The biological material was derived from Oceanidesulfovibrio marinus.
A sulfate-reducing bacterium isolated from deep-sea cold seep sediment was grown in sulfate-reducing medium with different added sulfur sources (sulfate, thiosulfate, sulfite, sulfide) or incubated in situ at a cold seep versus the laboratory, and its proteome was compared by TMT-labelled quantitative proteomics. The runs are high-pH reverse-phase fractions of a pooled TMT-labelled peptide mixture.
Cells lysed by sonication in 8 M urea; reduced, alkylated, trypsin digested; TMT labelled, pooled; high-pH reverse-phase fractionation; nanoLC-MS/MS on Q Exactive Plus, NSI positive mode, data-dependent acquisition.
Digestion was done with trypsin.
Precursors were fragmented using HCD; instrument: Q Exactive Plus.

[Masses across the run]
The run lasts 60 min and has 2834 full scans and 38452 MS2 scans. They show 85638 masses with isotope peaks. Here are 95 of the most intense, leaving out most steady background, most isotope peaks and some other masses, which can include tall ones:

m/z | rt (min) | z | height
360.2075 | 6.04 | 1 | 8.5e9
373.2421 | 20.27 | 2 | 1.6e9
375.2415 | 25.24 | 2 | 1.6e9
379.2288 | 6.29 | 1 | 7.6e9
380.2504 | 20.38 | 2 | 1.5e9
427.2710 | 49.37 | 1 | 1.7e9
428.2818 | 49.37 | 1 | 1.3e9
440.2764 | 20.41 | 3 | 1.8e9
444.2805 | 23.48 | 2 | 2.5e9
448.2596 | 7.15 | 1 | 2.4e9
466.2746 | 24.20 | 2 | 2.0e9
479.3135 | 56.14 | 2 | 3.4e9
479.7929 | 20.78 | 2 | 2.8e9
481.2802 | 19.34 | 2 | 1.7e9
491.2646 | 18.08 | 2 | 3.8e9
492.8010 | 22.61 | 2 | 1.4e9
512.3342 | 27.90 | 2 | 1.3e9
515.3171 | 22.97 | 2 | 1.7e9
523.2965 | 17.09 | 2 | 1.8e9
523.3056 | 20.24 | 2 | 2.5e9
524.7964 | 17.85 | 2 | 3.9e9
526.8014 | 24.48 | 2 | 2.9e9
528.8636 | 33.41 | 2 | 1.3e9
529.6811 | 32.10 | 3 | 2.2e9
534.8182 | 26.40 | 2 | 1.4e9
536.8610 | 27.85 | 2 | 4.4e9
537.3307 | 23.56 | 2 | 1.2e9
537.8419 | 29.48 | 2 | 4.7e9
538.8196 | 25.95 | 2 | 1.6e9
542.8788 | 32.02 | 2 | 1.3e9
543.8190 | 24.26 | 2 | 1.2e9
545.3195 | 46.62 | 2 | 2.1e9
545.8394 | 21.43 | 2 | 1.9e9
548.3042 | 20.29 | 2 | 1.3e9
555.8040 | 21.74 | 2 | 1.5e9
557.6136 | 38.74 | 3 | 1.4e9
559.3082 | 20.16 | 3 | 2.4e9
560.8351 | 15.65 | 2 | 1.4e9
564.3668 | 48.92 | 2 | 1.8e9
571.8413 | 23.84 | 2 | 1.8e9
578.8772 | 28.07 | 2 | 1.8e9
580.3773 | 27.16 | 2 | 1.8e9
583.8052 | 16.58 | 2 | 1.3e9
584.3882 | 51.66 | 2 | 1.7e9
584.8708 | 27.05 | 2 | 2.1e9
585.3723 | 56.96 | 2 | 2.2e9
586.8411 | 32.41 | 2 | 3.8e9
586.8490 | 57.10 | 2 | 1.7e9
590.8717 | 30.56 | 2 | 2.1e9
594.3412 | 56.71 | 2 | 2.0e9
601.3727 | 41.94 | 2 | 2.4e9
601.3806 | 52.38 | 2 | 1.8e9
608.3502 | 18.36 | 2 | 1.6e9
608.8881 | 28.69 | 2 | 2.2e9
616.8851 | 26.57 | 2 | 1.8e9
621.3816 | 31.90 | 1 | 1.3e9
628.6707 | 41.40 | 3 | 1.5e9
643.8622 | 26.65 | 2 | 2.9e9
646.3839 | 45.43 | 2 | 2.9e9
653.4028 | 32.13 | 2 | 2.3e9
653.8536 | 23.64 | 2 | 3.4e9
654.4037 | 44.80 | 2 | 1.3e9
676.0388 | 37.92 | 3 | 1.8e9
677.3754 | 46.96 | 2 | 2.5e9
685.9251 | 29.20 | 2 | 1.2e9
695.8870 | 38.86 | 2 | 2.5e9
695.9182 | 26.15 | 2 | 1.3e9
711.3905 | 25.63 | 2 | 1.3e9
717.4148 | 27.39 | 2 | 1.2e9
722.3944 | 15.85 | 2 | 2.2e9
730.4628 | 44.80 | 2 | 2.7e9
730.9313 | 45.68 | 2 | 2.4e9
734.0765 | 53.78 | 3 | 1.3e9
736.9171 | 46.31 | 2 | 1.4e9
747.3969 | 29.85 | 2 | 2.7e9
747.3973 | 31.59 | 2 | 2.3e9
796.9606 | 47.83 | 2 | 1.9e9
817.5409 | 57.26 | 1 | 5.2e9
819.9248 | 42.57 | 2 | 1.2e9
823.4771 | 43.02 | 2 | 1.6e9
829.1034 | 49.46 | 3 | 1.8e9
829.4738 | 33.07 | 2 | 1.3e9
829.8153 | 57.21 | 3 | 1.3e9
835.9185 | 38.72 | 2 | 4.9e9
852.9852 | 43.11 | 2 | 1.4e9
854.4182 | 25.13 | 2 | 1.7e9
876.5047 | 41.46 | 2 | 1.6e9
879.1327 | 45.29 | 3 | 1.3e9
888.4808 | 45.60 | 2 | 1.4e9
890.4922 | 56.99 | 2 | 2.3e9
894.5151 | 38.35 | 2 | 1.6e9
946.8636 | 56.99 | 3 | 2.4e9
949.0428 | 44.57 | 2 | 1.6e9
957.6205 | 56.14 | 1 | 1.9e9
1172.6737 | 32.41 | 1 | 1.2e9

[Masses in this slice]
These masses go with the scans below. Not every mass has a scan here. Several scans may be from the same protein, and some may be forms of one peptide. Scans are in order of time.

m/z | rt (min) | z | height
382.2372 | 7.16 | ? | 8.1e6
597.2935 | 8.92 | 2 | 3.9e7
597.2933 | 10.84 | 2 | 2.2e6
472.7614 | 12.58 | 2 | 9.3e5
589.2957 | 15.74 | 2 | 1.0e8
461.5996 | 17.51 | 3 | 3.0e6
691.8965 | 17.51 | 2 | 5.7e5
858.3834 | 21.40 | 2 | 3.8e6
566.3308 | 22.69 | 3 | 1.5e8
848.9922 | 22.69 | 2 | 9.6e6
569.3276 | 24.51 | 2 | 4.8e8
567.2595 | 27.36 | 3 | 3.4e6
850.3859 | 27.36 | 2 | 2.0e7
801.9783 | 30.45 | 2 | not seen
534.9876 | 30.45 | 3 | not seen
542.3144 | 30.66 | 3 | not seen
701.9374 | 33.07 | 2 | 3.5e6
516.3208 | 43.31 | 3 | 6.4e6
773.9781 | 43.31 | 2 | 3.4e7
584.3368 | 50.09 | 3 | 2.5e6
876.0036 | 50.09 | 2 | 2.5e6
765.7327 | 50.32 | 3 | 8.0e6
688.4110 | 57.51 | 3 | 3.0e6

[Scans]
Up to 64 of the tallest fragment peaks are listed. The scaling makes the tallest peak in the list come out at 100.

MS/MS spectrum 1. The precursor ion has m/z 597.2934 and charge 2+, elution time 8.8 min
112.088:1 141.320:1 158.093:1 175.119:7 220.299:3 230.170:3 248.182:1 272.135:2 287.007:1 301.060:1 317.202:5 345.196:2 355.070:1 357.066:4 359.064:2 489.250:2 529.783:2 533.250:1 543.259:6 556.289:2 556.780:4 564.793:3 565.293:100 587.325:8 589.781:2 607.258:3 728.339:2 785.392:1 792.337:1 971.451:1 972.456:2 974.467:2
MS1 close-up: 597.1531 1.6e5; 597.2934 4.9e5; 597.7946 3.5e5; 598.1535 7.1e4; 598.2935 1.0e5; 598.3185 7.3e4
Sequence: (+229.16)-DM(+15.99)DANLNR
Chance of being right: 0.99
Other candidates: none found
Source protein: HAMP domain-containing protein (E8L03_17095, A0ABX6NIQ4)
Fragment assignments:
y(1) 175.12
y(5) 587.33
b(1) 345.20
b(3) 607.26
b(5) 792.34
y(1)-NH3 158.09
y(2)-NH3 272.14
y(7)-CH4SO 785.39
b(3)-CH4SO 543.26
b(5)-CH4SO 728.34
a(1) 317.20
parent-CH4SO++ 565.29
R-NH3 immonium 112.09
intact tag 230.17

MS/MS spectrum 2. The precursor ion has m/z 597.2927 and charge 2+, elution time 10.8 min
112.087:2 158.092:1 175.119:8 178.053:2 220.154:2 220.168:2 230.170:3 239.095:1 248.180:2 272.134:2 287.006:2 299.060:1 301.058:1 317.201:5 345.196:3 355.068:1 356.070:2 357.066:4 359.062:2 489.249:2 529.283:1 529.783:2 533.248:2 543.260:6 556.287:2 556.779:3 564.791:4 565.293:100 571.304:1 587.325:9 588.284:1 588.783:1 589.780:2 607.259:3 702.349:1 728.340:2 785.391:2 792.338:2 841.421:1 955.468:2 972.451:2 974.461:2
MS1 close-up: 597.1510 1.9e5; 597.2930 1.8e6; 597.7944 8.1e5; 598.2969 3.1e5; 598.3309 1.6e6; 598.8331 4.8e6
Same precursor as scan 1, but 2 min later. Shared peaks include that scan's b(1), b(3), b(5), y(1) and y(5).
Sequence: (+229.16)-DM(+15.99)DANLNR
Chance of being right: 0.99
Other candidates: none found
Source protein: HAMP domain-containing protein (E8L03_17095, A0ABX6NIQ4)
Fragment assignments:
y(1) 175.12
y(5) 587.33
y(6) 702.35
b(1) 345.20
b(3) 607.26
b(5) 792.34
y(1)-NH3 158.09
y(2)-NH3 272.13
y(7)-CH4SO 785.39
b(3)-CH4SO 543.26
b(5)-CH4SO 728.34
b(6)-CH4SO 841.42
b(7)-CH4SO 955.47
a(1) 317.20
parent-CH4SO++ 565.29
parent-H2O++ 588.28
parent-NH3++ 588.78
R-NH3 immonium 112.09
intact tag 230.17

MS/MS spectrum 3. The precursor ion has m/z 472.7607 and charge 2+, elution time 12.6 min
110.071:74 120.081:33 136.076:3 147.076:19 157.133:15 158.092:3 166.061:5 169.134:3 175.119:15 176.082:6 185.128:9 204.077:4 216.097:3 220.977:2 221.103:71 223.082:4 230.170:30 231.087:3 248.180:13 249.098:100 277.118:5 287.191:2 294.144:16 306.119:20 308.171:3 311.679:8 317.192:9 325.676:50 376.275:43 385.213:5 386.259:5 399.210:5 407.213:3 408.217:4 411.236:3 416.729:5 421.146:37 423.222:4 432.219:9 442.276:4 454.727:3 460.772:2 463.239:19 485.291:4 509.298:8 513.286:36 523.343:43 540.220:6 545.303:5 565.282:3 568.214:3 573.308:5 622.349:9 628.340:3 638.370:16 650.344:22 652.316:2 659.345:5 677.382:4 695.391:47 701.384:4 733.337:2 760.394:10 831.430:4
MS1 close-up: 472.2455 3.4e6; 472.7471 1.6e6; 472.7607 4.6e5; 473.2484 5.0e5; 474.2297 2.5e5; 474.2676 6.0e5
Sequence: LATNLDAAR
Chance of being right: 0.90
Other candidates: none found
Source protein: HAMP domain-containing protein (E8L03_17095, A0ABX6NIQ4)
Fragment assignments:
y(1) 175.12
y(3) 317.19
y(4) 432.22
y(5) 545.30
y(6) 659.35
y(7) 760.39
y(8) 831.43
b(2) 185.13
y(1)-NH3 158.09
y(8)-H2O++ 407.21
a(2) 157.13

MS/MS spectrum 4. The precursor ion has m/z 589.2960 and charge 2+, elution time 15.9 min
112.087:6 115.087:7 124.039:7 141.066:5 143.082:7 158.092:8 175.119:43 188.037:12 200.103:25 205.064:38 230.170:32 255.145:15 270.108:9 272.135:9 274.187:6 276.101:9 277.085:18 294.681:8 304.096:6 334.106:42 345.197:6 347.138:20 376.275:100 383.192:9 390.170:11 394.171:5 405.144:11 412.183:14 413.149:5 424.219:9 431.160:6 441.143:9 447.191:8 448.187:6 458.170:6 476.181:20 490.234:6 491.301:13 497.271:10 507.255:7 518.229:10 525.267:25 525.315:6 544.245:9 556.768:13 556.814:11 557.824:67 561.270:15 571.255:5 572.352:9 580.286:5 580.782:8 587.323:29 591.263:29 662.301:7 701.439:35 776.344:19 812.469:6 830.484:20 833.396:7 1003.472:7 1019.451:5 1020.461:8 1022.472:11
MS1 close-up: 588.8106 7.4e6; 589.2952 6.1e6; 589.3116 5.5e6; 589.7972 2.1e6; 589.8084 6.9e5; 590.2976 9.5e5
Compared with scan 2, this peptide measures about 15.99 Da lighter. Recurring here: that scan's b(1), y(1) and y(5). Shifted by that mass: scan 2's b(3) to 591.26, b(5) to 776.34.
Sequence: (+229.16)-DMDANLNR
Chance of being right: 0.98
Other candidates: none found
Source protein: HAMP domain-containing protein (E8L03_17095, A0ABX6NIQ4)
Fragment assignments:
y(1) 175.12
y(5) 587.32
y(7) 833.40
b(1) 345.20
b(3) 591.26
b(4) 662.30
b(5) 776.34
b(7) 1003.47
y(1)-NH3 158.09
y(2)-NH3 272.14
parent-H2O++ 580.29
parent-NH3++ 580.78
R-NH3 immonium 112.09
intact tag 230.17

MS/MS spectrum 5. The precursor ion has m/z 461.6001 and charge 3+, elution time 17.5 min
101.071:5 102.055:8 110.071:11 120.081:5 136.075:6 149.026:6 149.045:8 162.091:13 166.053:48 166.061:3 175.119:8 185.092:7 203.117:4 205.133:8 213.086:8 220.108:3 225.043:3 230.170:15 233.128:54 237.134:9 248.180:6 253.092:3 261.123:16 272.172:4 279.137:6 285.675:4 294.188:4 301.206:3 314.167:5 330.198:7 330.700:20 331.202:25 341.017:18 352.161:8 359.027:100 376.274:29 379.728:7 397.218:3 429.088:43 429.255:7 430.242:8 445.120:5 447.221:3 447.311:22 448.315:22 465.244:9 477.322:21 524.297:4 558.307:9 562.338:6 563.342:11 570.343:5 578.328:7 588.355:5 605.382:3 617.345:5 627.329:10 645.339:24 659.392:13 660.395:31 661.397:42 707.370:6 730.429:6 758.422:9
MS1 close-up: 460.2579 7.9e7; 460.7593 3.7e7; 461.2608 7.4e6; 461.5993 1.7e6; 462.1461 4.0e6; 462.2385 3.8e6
Sequence: VHDLIEAQTK(+229.16)
Chance of being right: 0.99
Other candidates: none found
Source protein: HAMP domain-containing protein (E8L03_17095, A0ABX6NIQ4)
Fragment assignments:
y(1) 376.27
y(2) 477.32
y(3) 605.38
b(2) 237.13
b(3) 352.16
b(4) 465.24
b(4)++ 233.13
b(5) 578.33
b(6) 707.37
y(3)-NH3 588.36
y(3)-H2O++ 294.19
y(4)-NH3 659.39
y(4)-NH3++ 330.20
internal IEA 314.17
Q immonium 101.07
E immonium 102.06
H immonium 110.07
intact tag 230.17

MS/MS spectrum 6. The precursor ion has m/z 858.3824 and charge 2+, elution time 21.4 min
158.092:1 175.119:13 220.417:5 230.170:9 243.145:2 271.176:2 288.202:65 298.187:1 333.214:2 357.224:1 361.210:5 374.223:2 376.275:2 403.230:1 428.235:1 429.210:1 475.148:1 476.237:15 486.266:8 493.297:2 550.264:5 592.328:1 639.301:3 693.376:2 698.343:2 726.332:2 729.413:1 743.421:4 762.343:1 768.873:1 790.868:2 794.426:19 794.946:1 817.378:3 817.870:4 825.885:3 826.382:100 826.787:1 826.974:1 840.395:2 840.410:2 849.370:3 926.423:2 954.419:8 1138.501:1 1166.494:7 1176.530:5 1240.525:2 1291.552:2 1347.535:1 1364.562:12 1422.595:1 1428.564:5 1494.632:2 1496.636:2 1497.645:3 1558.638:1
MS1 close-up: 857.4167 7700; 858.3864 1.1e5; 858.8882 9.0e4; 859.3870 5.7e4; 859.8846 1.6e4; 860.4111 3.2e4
Sequence: (+229.16)-MDYSNNPDM(+15.99)DIR
Chance of being right: 0.99
Other candidates: none found
Source protein: HAMP domain-containing protein (E8L03_17095, A0ABX6NIQ4)
Fragment assignments:
y(1) 175.12
y(2) 288.20
y(3) 403.23
y(4) 550.26
y(6) 762.34
y(10) 1240.53
b(1) 361.21
b(2) 476.24
b(3) 639.30
b(4) 726.33
b(6) 954.42
b(8) 1166.49
b(10) 1428.56
y(1)-NH3 158.09
y(2)-NH3 271.18
y(4)-CH4SO 486.27
y(6)-CH4SO 698.34
y(10)-CH4SO 1176.53
y(11)-CH4SO 1291.55
b(10)-CH4SO 1364.56
a(1) 333.21
a(6) 926.42
a(8) 1138.50
parent-CH4SO++ 826.38
parent-H2O++ 849.37
internal PDM(+15.99)D 475.15
intact tag 230.17

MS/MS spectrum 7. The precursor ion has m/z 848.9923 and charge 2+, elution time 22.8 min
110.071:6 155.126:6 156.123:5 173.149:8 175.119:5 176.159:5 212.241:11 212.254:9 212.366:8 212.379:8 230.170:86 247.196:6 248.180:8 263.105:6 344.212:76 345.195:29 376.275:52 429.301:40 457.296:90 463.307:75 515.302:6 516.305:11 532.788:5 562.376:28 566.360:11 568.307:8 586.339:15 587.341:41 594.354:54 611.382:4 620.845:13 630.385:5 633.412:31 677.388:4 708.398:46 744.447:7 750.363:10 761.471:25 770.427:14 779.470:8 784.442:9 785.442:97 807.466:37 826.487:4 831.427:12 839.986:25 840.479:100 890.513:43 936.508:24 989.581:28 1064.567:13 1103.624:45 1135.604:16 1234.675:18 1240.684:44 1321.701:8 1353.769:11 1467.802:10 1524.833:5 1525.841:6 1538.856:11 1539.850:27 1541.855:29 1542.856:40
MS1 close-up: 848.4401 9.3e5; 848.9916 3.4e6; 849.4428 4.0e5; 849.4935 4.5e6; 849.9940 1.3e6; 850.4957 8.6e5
Sequence: (+229.16)-NIHNVEQAVSK(+229.16)
Chance of being right: 0.99
Other candidates: none found
Source protein: HAMP domain-containing protein (E8L03_17095, A0ABX6NIQ4)
Fragment assignments:
y(1) 376.28
y(2) 463.31
y(3) 562.38
y(4) 633.41
y(5) 761.47
y(6) 890.51
y(7) 989.58
y(8) 1103.62
y(9) 1240.68
y(9)++ 620.85
y(10) 1353.77
y(10)++ 677.39
b(1) 344.21
b(2) 457.30
b(3) 594.35
b(4) 708.40
b(5) 807.47
b(6) 936.51
b(7) 1064.57
b(7)++ 532.79
b(8) 1135.60
b(8)++ 568.31
b(9) 1234.68
b(10) 1321.70
y(5)-NH3 744.45
a(2) 429.30
a(3) 566.36
a(5) 779.47
parent-H2O++ 839.99
parent-NH3++ 840.48
H immonium 110.07
intact tag 230.17

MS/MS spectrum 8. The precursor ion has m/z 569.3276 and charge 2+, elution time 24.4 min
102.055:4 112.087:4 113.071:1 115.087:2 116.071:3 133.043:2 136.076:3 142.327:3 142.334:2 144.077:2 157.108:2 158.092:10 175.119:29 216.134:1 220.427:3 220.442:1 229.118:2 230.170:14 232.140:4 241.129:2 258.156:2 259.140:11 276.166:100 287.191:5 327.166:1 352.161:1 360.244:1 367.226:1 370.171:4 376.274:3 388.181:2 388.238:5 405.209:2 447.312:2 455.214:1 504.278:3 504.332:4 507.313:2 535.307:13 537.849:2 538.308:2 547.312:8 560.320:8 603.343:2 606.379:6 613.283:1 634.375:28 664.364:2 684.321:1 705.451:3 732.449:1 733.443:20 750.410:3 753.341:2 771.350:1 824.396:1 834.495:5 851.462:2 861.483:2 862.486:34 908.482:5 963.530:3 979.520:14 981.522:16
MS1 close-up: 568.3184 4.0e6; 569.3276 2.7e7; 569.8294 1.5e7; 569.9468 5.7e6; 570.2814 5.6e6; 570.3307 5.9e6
Sequence: (+229.16)-GTFVVETR
Chance of being right: 0.99
Other candidates: none found
Source protein: DNA-binding protein (DQK91_06815, A0A6P1ZIL1)
Fragment assignments:
y(1) 175.12
y(2) 276.17
y(3) 405.21
y(4) 504.28
y(5) 603.34
y(6) 750.41
y(7) 851.46
b(1) 287.19
b(2) 388.24
b(3) 535.31
b(4) 634.38
b(5) 733.44
b(6) 862.49
b(7) 963.53
y(1)-H2O 157.11
y(1)-NH3 158.09
y(2)-H2O 258.16
y(2)-NH3 259.14
y(3)-NH3 388.18
a(2) 360.24
a(3) 507.31
a(4) 606.38
a(5) 705.45
a(6) 834.50
parent-H2O++ 560.32
internal VE 229.12
E immonium 102.06
R-NH3 immonium 112.09
intact tag 230.17

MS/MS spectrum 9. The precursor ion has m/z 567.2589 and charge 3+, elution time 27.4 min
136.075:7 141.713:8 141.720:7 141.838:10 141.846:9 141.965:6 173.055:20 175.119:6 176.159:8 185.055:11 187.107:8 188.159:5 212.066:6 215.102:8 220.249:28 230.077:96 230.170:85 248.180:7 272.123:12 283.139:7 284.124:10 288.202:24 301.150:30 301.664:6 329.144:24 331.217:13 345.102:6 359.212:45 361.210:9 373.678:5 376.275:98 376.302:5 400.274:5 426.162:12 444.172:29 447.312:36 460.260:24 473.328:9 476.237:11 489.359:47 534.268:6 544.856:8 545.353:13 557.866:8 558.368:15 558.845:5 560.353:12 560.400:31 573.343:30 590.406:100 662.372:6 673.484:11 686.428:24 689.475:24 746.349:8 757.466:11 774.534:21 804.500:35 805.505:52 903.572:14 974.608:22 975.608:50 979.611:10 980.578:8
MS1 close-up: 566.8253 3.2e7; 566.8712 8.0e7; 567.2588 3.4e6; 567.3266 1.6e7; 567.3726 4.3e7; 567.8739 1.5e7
Relative to scan 6, the neutral mass is about 16.00 Da lighter. Shared peaks include scan 6's b(1), b(2), y(1) and y(2). Shifted by that mass: scan 6's y(4) to 534.27, y(6) to 746.35.
Sequence: (+229.16)-MDYSNNPDMDIR
Chance of being right: 0.90
Other candidates: none found
Source protein: HAMP domain-containing protein (E8L03_17095, A0ABX6NIQ4)
Fragment assignments:
y(1) 175.12
y(2) 288.20
y(4) 534.27
y(6) 746.35
y(6)++ 373.68
b(1) 361.21
b(2) 476.24
Y immonium 136.08
intact tag 230.17

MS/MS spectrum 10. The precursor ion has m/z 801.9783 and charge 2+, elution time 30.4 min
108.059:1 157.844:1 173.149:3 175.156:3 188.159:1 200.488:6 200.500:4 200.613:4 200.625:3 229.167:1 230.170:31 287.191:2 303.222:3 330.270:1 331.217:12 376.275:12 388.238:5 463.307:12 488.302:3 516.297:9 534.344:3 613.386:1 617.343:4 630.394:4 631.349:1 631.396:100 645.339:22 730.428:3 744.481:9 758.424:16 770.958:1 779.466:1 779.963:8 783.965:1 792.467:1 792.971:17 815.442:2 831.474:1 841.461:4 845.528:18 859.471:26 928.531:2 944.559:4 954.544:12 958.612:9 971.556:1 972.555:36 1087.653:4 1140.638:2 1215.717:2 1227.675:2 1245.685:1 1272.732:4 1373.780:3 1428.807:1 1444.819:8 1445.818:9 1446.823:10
Sequence: (+229.16)-TGQEITIPASK(+229.16)
Chance of being right: 0.99
Other candidates: none found
Source protein: DNA-binding protein (DQK91_06815, A0A6P1ZIL1)
Fragment assignments:
y(1) 376.28
y(2) 463.31
y(3) 534.34
y(4) 631.40
y(5) 744.48
y(6) 845.53
y(7) 958.61
y(8) 1087.65
y(9) 1215.72
y(10) 1272.73
b(1) 331.22
b(2) 388.24
b(3) 516.30
b(4) 645.34
b(5) 758.42
b(6) 859.47
b(7) 972.56
b(9) 1140.64
b(10) 1227.68
y(4)-H2O 613.39
b(6)-H2O 841.46
b(7)-H2O 954.54
a(1) 303.22
a(3) 488.30
a(4) 617.34
a(5) 730.43
a(6) 831.47
a(7) 944.56
parent-H2O++ 792.97
intact tag 230.17

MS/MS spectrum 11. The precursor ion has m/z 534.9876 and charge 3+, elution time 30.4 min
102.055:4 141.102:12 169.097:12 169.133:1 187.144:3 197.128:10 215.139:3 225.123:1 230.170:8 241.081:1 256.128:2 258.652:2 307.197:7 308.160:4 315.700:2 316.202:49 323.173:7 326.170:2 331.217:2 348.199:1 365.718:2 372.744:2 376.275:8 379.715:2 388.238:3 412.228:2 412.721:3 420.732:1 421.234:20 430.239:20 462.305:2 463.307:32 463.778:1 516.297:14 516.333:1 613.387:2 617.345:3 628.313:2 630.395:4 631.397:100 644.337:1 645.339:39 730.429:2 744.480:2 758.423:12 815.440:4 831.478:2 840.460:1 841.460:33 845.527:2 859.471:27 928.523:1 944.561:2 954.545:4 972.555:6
Same neutral mass as scan 10, at another charge and at about the same time. Recurring here: that scan's b(5), b(6), b(7), y(1), y(2), y(4), y(5) and y(6).
Sequence: (+229.16)-TGQEITIPASK(+229.16)
Chance of being right: 0.99
Other candidates: none found
Source protein: DNA-binding protein (DQK91_06815, A0A6P1ZIL1)
Fragment assignments:
y(1) 376.28
y(2) 463.31
y(4) 631.40
y(4)++ 316.20
y(5) 744.48
y(5)++ 372.74
y(6) 845.53
b(1) 331.22
b(2) 388.24
b(3) 516.30
b(4) 645.34
b(5) 758.42
b(6) 859.47
b(7) 972.56
y(3)-H2O 516.33
y(4)-H2O 613.39
y(4)-H2O++ 307.20
b(4)-NH3 628.31
b(6)-H2O 841.46
b(7)-H2O 954.55
a(4) 617.35
a(5) 730.43
a(6) 831.48
a(7) 944.56
internal PA-CO 141.10
internal PA 169.10
internal IT-CO 187.14
internal IT-H2O 197.13
internal IT 215.14
internal PAS 256.13
E immonium 102.06
intact tag 230.17

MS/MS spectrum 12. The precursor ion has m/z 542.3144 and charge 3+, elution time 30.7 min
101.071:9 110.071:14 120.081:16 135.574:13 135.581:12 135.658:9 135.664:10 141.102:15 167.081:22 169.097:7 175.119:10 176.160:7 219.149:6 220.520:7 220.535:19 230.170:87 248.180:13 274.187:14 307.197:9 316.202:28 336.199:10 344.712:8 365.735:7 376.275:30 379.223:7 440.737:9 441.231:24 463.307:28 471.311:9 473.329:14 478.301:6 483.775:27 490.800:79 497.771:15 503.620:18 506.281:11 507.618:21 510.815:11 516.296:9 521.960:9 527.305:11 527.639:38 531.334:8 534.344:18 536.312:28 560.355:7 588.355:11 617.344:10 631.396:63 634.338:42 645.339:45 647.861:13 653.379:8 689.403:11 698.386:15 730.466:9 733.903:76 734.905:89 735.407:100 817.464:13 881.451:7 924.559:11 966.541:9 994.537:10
Sequence: no reliable match

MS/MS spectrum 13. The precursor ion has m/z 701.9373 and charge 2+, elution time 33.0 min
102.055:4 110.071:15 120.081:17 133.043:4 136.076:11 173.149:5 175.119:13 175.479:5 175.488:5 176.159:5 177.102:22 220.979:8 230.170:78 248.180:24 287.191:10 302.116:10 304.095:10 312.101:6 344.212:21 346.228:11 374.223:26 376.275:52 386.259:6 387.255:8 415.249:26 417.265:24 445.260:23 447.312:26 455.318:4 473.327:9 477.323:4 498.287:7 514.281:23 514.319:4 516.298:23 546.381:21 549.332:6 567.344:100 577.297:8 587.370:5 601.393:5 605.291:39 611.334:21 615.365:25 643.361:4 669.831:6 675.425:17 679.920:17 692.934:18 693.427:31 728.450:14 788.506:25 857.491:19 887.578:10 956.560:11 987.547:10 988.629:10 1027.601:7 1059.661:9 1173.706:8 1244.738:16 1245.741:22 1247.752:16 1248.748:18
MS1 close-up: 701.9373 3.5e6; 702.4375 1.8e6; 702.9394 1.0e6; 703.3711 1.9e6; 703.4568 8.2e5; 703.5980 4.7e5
Sequence: (+229.16)-NATVLEVAK(+229.16)
Chance of being right: 0.75
Other candidates: (+229.16)-NATVIEVAK(+229.16) (0.20)
These differ only by I and L, which have the same mass.
Source protein: HAMP domain-containing protein (E8L03_17095, A0ABX6NIQ4)
Fragment assignments (first sequence):
y(1) 376.28
y(2) 447.31
y(3) 546.38
y(4) 675.43
y(5) 788.51
y(6) 887.58
y(7) 988.63
y(8) 1059.66
b(1) 344.21
b(2) 415.25
b(3) 516.30
b(4) 615.37
b(5) 728.45
b(6) 857.49
b(7) 956.56
b(8) 1027.60
b(3)-H2O 498.29
a(2) 387.26
a(4) 587.37
parent-H2O++ 692.93
parent-NH3++ 693.43
E immonium 102.06
intact tag 230.17

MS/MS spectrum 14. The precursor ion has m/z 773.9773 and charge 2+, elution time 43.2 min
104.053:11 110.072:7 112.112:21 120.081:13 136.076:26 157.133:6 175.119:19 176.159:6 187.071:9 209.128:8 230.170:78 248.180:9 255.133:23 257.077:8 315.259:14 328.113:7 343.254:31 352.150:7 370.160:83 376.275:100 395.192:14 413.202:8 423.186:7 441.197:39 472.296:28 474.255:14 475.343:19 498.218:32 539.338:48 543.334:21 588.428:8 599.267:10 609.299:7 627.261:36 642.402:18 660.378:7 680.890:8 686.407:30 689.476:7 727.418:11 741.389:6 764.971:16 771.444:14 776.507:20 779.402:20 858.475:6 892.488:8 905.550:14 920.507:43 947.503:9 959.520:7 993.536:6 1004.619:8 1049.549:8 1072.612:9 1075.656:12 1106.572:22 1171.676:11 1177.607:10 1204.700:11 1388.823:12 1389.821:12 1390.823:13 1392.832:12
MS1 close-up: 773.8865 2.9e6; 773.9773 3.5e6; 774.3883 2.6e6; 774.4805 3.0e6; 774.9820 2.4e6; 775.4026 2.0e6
Sequence: (+229.16)-LEAVESTLVK(+229.16)
Chance of being right: 0.99
Other candidates: none found
Source protein: DNA-binding protein (DQK91_06815, A0A6P1ZIL1)
Fragment assignments:
y(1) 376.28
y(2) 475.34
y(3) 588.43
y(4) 689.48
y(5) 776.51
y(6) 905.55
y(7) 1004.62
y(8) 1075.66
y(9) 1204.70
b(1) 343.25
b(2) 472.30
b(3) 543.33
b(4) 642.40
b(5) 771.44
b(6) 858.48
b(7) 959.52
b(8) 1072.61
b(9) 1171.68
a(1) 315.26
parent-H2O++ 764.97
intact tag 230.17

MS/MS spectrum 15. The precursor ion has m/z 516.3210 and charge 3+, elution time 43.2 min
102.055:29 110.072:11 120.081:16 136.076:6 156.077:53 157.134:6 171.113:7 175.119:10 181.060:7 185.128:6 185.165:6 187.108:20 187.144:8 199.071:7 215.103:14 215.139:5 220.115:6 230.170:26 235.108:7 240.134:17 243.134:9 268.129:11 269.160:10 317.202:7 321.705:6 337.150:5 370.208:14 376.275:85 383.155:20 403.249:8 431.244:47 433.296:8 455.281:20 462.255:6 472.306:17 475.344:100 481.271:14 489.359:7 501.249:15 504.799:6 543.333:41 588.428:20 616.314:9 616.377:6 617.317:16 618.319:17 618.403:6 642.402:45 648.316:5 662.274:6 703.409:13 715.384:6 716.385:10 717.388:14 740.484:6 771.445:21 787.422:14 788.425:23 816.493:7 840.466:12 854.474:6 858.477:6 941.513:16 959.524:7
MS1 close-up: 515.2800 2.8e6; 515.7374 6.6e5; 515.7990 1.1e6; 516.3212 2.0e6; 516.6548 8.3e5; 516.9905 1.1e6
The same neutral mass as scan 14, at another charge and at about the same time. The peaks in common include scan 14's b(3), b(4), b(5), b(6), b(7), y(1), y(2) and y(3).
Sequence: (+229.16)-LEAVESTLVK(+229.16)
Chance of being right: 0.99
Other candidates: none found
Source protein: DNA-binding protein (DQK91_06815, A0A6P1ZIL1)
Fragment assignments:
y(1) 376.28
y(2) 475.34
y(3) 588.43
b(3) 543.33
b(4) 642.40
b(5) 771.45
b(6) 858.48
b(7) 959.52
b(6)-H2O 840.47
b(7)-H2O 941.51
E immonium 102.06
intact tag 230.17

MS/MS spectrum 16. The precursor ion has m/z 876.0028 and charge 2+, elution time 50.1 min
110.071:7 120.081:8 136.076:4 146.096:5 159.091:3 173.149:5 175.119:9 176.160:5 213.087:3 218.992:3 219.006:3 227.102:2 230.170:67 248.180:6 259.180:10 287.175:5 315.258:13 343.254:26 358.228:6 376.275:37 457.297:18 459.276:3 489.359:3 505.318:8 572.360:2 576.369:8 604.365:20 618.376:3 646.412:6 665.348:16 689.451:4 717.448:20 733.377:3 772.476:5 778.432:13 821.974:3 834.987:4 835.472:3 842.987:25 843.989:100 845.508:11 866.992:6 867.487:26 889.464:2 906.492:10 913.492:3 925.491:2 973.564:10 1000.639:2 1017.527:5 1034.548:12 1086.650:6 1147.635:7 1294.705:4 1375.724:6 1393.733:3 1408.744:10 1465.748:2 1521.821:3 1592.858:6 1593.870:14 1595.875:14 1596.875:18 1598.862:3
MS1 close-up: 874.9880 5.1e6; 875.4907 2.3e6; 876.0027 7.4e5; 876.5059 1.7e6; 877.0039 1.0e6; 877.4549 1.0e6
Sequence: (+229.16)-LNFIQQLC(+57.02)EK(+229.16)
Chance of being right: 0.99
Other candidates: none found
Source protein: HAMP domain-containing protein (E8L03_17095, A0ABX6NIQ4)
Fragment assignments:
y(1) 376.28
y(2) 505.32
y(3) 665.35
y(4) 778.43
y(5) 906.49
y(6) 1034.55
y(7) 1147.64
y(8) 1294.71
y(9) 1408.74
b(1) 343.25
b(2) 457.30
b(3) 604.37
b(4) 717.45
b(5) 845.51
b(6) 973.56
b(7) 1086.65
b(9) 1375.72
y(5)-NH3 889.46
y(6)-NH3 1017.53
a(1) 315.26
a(3) 576.37
a(4) 689.45
parent-H2O++ 866.99
parent-NH3++ 867.49
F immonium 120.08
intact tag 230.17

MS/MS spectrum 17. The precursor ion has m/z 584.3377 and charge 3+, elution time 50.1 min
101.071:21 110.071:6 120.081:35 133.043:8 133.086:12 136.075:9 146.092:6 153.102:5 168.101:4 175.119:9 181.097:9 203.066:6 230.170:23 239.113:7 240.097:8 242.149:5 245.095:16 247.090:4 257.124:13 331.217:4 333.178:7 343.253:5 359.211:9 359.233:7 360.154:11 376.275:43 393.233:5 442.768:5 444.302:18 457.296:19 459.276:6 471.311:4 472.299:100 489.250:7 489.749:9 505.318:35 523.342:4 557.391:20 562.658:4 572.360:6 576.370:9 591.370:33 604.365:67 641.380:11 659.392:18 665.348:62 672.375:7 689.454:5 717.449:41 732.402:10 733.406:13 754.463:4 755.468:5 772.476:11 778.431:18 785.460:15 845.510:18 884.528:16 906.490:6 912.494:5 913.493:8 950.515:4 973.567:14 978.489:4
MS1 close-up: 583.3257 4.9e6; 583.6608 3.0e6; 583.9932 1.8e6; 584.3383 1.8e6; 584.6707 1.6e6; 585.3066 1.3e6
The same neutral mass as scan 16, at another charge and at about the same time. The peaks in common include that scan's b(4), b(5), b(6), y(1), y(2), y(3), y(4) and y(5).
Sequence: (+229.16)-LNFIQQLC(+57.02)EK(+229.16)
Chance of being right: 0.99
Other candidates: none found
Source protein: HAMP domain-containing protein (E8L03_17095, A0ABX6NIQ4)
Fragment assignments:
y(1) 376.28
y(2) 505.32
y(3) 665.35
y(3)++ 333.18
y(4) 778.43
y(5) 906.49
b(1) 343.25
b(2) 457.30
b(3) 604.37
b(4) 717.45
b(5) 845.51
b(6) 973.57
a(3) 576.37
a(4) 689.45
internal IQ 242.15
internal QQ 257.12
Q immonium 101.07
F immonium 120.08
C(cam) immonium 133.04
intact tag 230.17
Another precursor seems to contribute: (+229.16)-QTLSLPM(+15.99)FPELAR/3 at m/z 583.33, with y(1) 175.12, b(2) 459.28, b(3) 572.36, b(4) 659.39, y(6) 732.40, b(5) 772.48

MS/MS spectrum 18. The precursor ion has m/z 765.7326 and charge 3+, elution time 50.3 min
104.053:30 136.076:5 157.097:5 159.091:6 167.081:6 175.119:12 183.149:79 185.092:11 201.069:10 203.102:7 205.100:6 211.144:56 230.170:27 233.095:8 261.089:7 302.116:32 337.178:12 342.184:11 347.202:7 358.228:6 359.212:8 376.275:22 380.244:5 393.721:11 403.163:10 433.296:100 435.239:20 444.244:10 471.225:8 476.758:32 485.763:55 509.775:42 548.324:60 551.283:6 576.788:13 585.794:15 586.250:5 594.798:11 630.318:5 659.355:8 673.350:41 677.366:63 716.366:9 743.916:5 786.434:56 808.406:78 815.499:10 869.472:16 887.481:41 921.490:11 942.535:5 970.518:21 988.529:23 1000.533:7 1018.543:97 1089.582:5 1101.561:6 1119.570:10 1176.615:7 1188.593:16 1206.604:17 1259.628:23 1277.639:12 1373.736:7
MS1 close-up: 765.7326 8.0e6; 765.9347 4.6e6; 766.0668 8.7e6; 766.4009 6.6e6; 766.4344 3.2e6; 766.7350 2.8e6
Sequence: (+229.16)-QEWLTTMSAPIMEDGK(+229.16)
Chance of being right: 0.99
Other candidates: none found
Source protein: HAMP domain-containing protein (E8L03_17095, A0ABX6NIQ4)
Fragment assignments:
y(1) 376.28
y(2) 433.30
y(3) 548.32
y(4) 677.37
y(5) 808.41
y(6) 921.49
y(7) 1018.54
y(7)++ 509.78
y(8) 1089.58
y(9) 1176.62
b(1) 358.23
b(3) 673.35
b(4) 786.43
b(5) 887.48
b(6) 988.53
b(7) 1119.57
b(8) 1206.60
b(9) 1277.64
y(4)-H2O 659.36
y(7)-H2O 1000.53
b(5)-H2O 869.47
b(6)-H2O 970.52
b(7)-H2O 1101.56
b(8)-H2O 1188.59
b(9)-H2O 1259.63
internal PI-CO 183.15
internal TT-H2O 185.09
internal TT 203.10
internal TM-CO 205.10
internal PI 211.14
internal TM 233.10
internal ME 261.09
internal PIM 342.18
internal PIME 471.23
internal PIMED 586.25
M immonium 104.05
W immonium 159.09
intact tag 230.17
Another precursor seems to contribute: (+229.16)-ELEDLLIETAR/2 at m/z 765.93, with y(1) 175.12, y(3) 347.20, b(4) 716.37, y(7) 815.50, b(6) 942.54

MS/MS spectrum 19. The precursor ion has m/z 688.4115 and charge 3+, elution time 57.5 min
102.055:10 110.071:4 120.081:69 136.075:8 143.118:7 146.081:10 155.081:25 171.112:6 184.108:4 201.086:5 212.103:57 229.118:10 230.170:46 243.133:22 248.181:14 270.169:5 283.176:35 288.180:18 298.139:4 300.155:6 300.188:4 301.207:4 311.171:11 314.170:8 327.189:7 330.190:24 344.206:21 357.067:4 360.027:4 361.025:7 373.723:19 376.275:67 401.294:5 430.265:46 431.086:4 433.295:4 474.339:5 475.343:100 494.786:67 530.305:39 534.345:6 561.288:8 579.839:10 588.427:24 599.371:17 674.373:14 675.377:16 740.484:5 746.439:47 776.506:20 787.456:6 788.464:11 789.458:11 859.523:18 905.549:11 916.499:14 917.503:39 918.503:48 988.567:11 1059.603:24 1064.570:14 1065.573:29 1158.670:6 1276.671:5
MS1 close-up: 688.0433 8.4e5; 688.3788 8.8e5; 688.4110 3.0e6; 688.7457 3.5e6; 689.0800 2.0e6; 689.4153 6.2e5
Compared with scan 15, this peptide measures about 516.27 Da heavier. Shared peaks include that scan's y(1), y(2) and y(3). Moved by the same mass: that scan's b(3) to 1059.60 (b(8) here), b(4) to 1158.67 (b(9) here).
Sequence: (+229.16)-ALNAFLEAVESTLVK(+229.16)
Chance of being right: 0.99
Other candidates: none found
Source protein: DNA-binding protein (DQK91_06815, A0A6P1ZIL1)
Fragment assignments:
y(1) 376.28
y(2) 475.34
y(3) 588.43
y(5) 776.51
y(6) 905.55
b(1) 301.21
b(4) 599.37
b(5) 746.44
b(6) 859.52
b(7) 988.57
b(8) 1059.60
b(9) 1158.67
internal EAV 300.16
internal LEA 314.17
E immonium 102.06
F immonium 120.08
intact tag 230.17

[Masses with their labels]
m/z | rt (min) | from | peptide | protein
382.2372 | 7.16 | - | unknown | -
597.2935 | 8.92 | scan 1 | (+229.16)-DM(+15.99)DANLNR | HAMP domain-containing protein (A0ABX6NIQ4)
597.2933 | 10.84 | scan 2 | (+229.16)-DM(+15.99)DANLNR | HAMP domain-containing protein (A0ABX6NIQ4)
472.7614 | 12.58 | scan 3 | LATNLDAAR | HAMP domain-containing protein (A0ABX6NIQ4)
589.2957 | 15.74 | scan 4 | (+229.16)-DMDANLNR | HAMP domain-containing protein (A0ABX6NIQ4)
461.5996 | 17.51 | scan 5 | VHDLIEAQTK(+229.16) | HAMP domain-containing protein (A0ABX6NIQ4)
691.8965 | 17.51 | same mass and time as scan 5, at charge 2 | VHDLIEAQTK(+229.16) | HAMP domain-containing protein (A0ABX6NIQ4)
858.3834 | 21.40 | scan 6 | (+229.16)-MDYSNNPDM(+15.99)DIR | HAMP domain-containing protein (A0ABX6NIQ4)
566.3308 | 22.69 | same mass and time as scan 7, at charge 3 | (+229.16)-NIHNVEQAVSK(+229.16) | HAMP domain-containing protein (A0ABX6NIQ4)
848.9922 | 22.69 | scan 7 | (+229.16)-NIHNVEQAVSK(+229.16) | HAMP domain-containing protein (A0ABX6NIQ4)
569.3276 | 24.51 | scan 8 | (+229.16)-GTFVVETR | DNA-binding protein (A0A6P1ZIL1)
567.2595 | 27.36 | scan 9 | (+229.16)-MDYSNNPDMDIR | HAMP domain-containing protein (A0ABX6NIQ4)
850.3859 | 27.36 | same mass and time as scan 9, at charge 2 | (+229.16)-MDYSNNPDMDIR | HAMP domain-containing protein (A0ABX6NIQ4)
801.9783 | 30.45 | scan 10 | (+229.16)-TGQEITIPASK(+229.16) | DNA-binding protein (A0A6P1ZIL1)
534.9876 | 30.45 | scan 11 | (+229.16)-TGQEITIPASK(+229.16) | DNA-binding protein (A0A6P1ZIL1)
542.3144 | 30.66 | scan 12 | unknown | -
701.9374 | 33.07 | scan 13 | (+229.16)-NATVLEVAK(+229.16) (I or L uncertain) | HAMP domain-containing protein (A0ABX6NIQ4)
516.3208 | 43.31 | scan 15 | (+229.16)-LEAVESTLVK(+229.16) | DNA-binding protein (A0A6P1ZIL1)
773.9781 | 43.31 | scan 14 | (+229.16)-LEAVESTLVK(+229.16) | DNA-binding protein (A0A6P1ZIL1)
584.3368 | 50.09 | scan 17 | (+229.16)-LNFIQQLC(+57.02)EK(+229.16) | HAMP domain-containing protein (A0ABX6NIQ4)
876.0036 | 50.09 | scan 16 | (+229.16)-LNFIQQLC(+57.02)EK(+229.16) | HAMP domain-containing protein (A0ABX6NIQ4)
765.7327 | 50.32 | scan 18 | (+229.16)-QEWLTTMSAPIMEDGK(+229.16) | HAMP domain-containing protein (A0ABX6NIQ4)
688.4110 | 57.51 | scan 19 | (+229.16)-ALNAFLEAVESTLVK(+229.16) | DNA-binding protein (A0A6P1ZIL1)

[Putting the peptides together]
- Scans 1, 2, 3, 4, 5, 6, 7, 9, 13, 16, 17 and 18: 8 peptides of HAMP domain-containing protein (E8L03_17095, A0ABX6NIQ4). These scans cover residues 44-53, 71-79, 90-101, 210-225, 236-245, 347-354, 519-527 and 651-661 of its 758 residues.
- Scans 8, 10, 11, 14, 15 and 19: 4 peptides of DNA-binding protein (DQK91_06815, A0A6P1ZIL1). These scans cover residues 24-38, 48-55 and 65-75 of its 90 residues.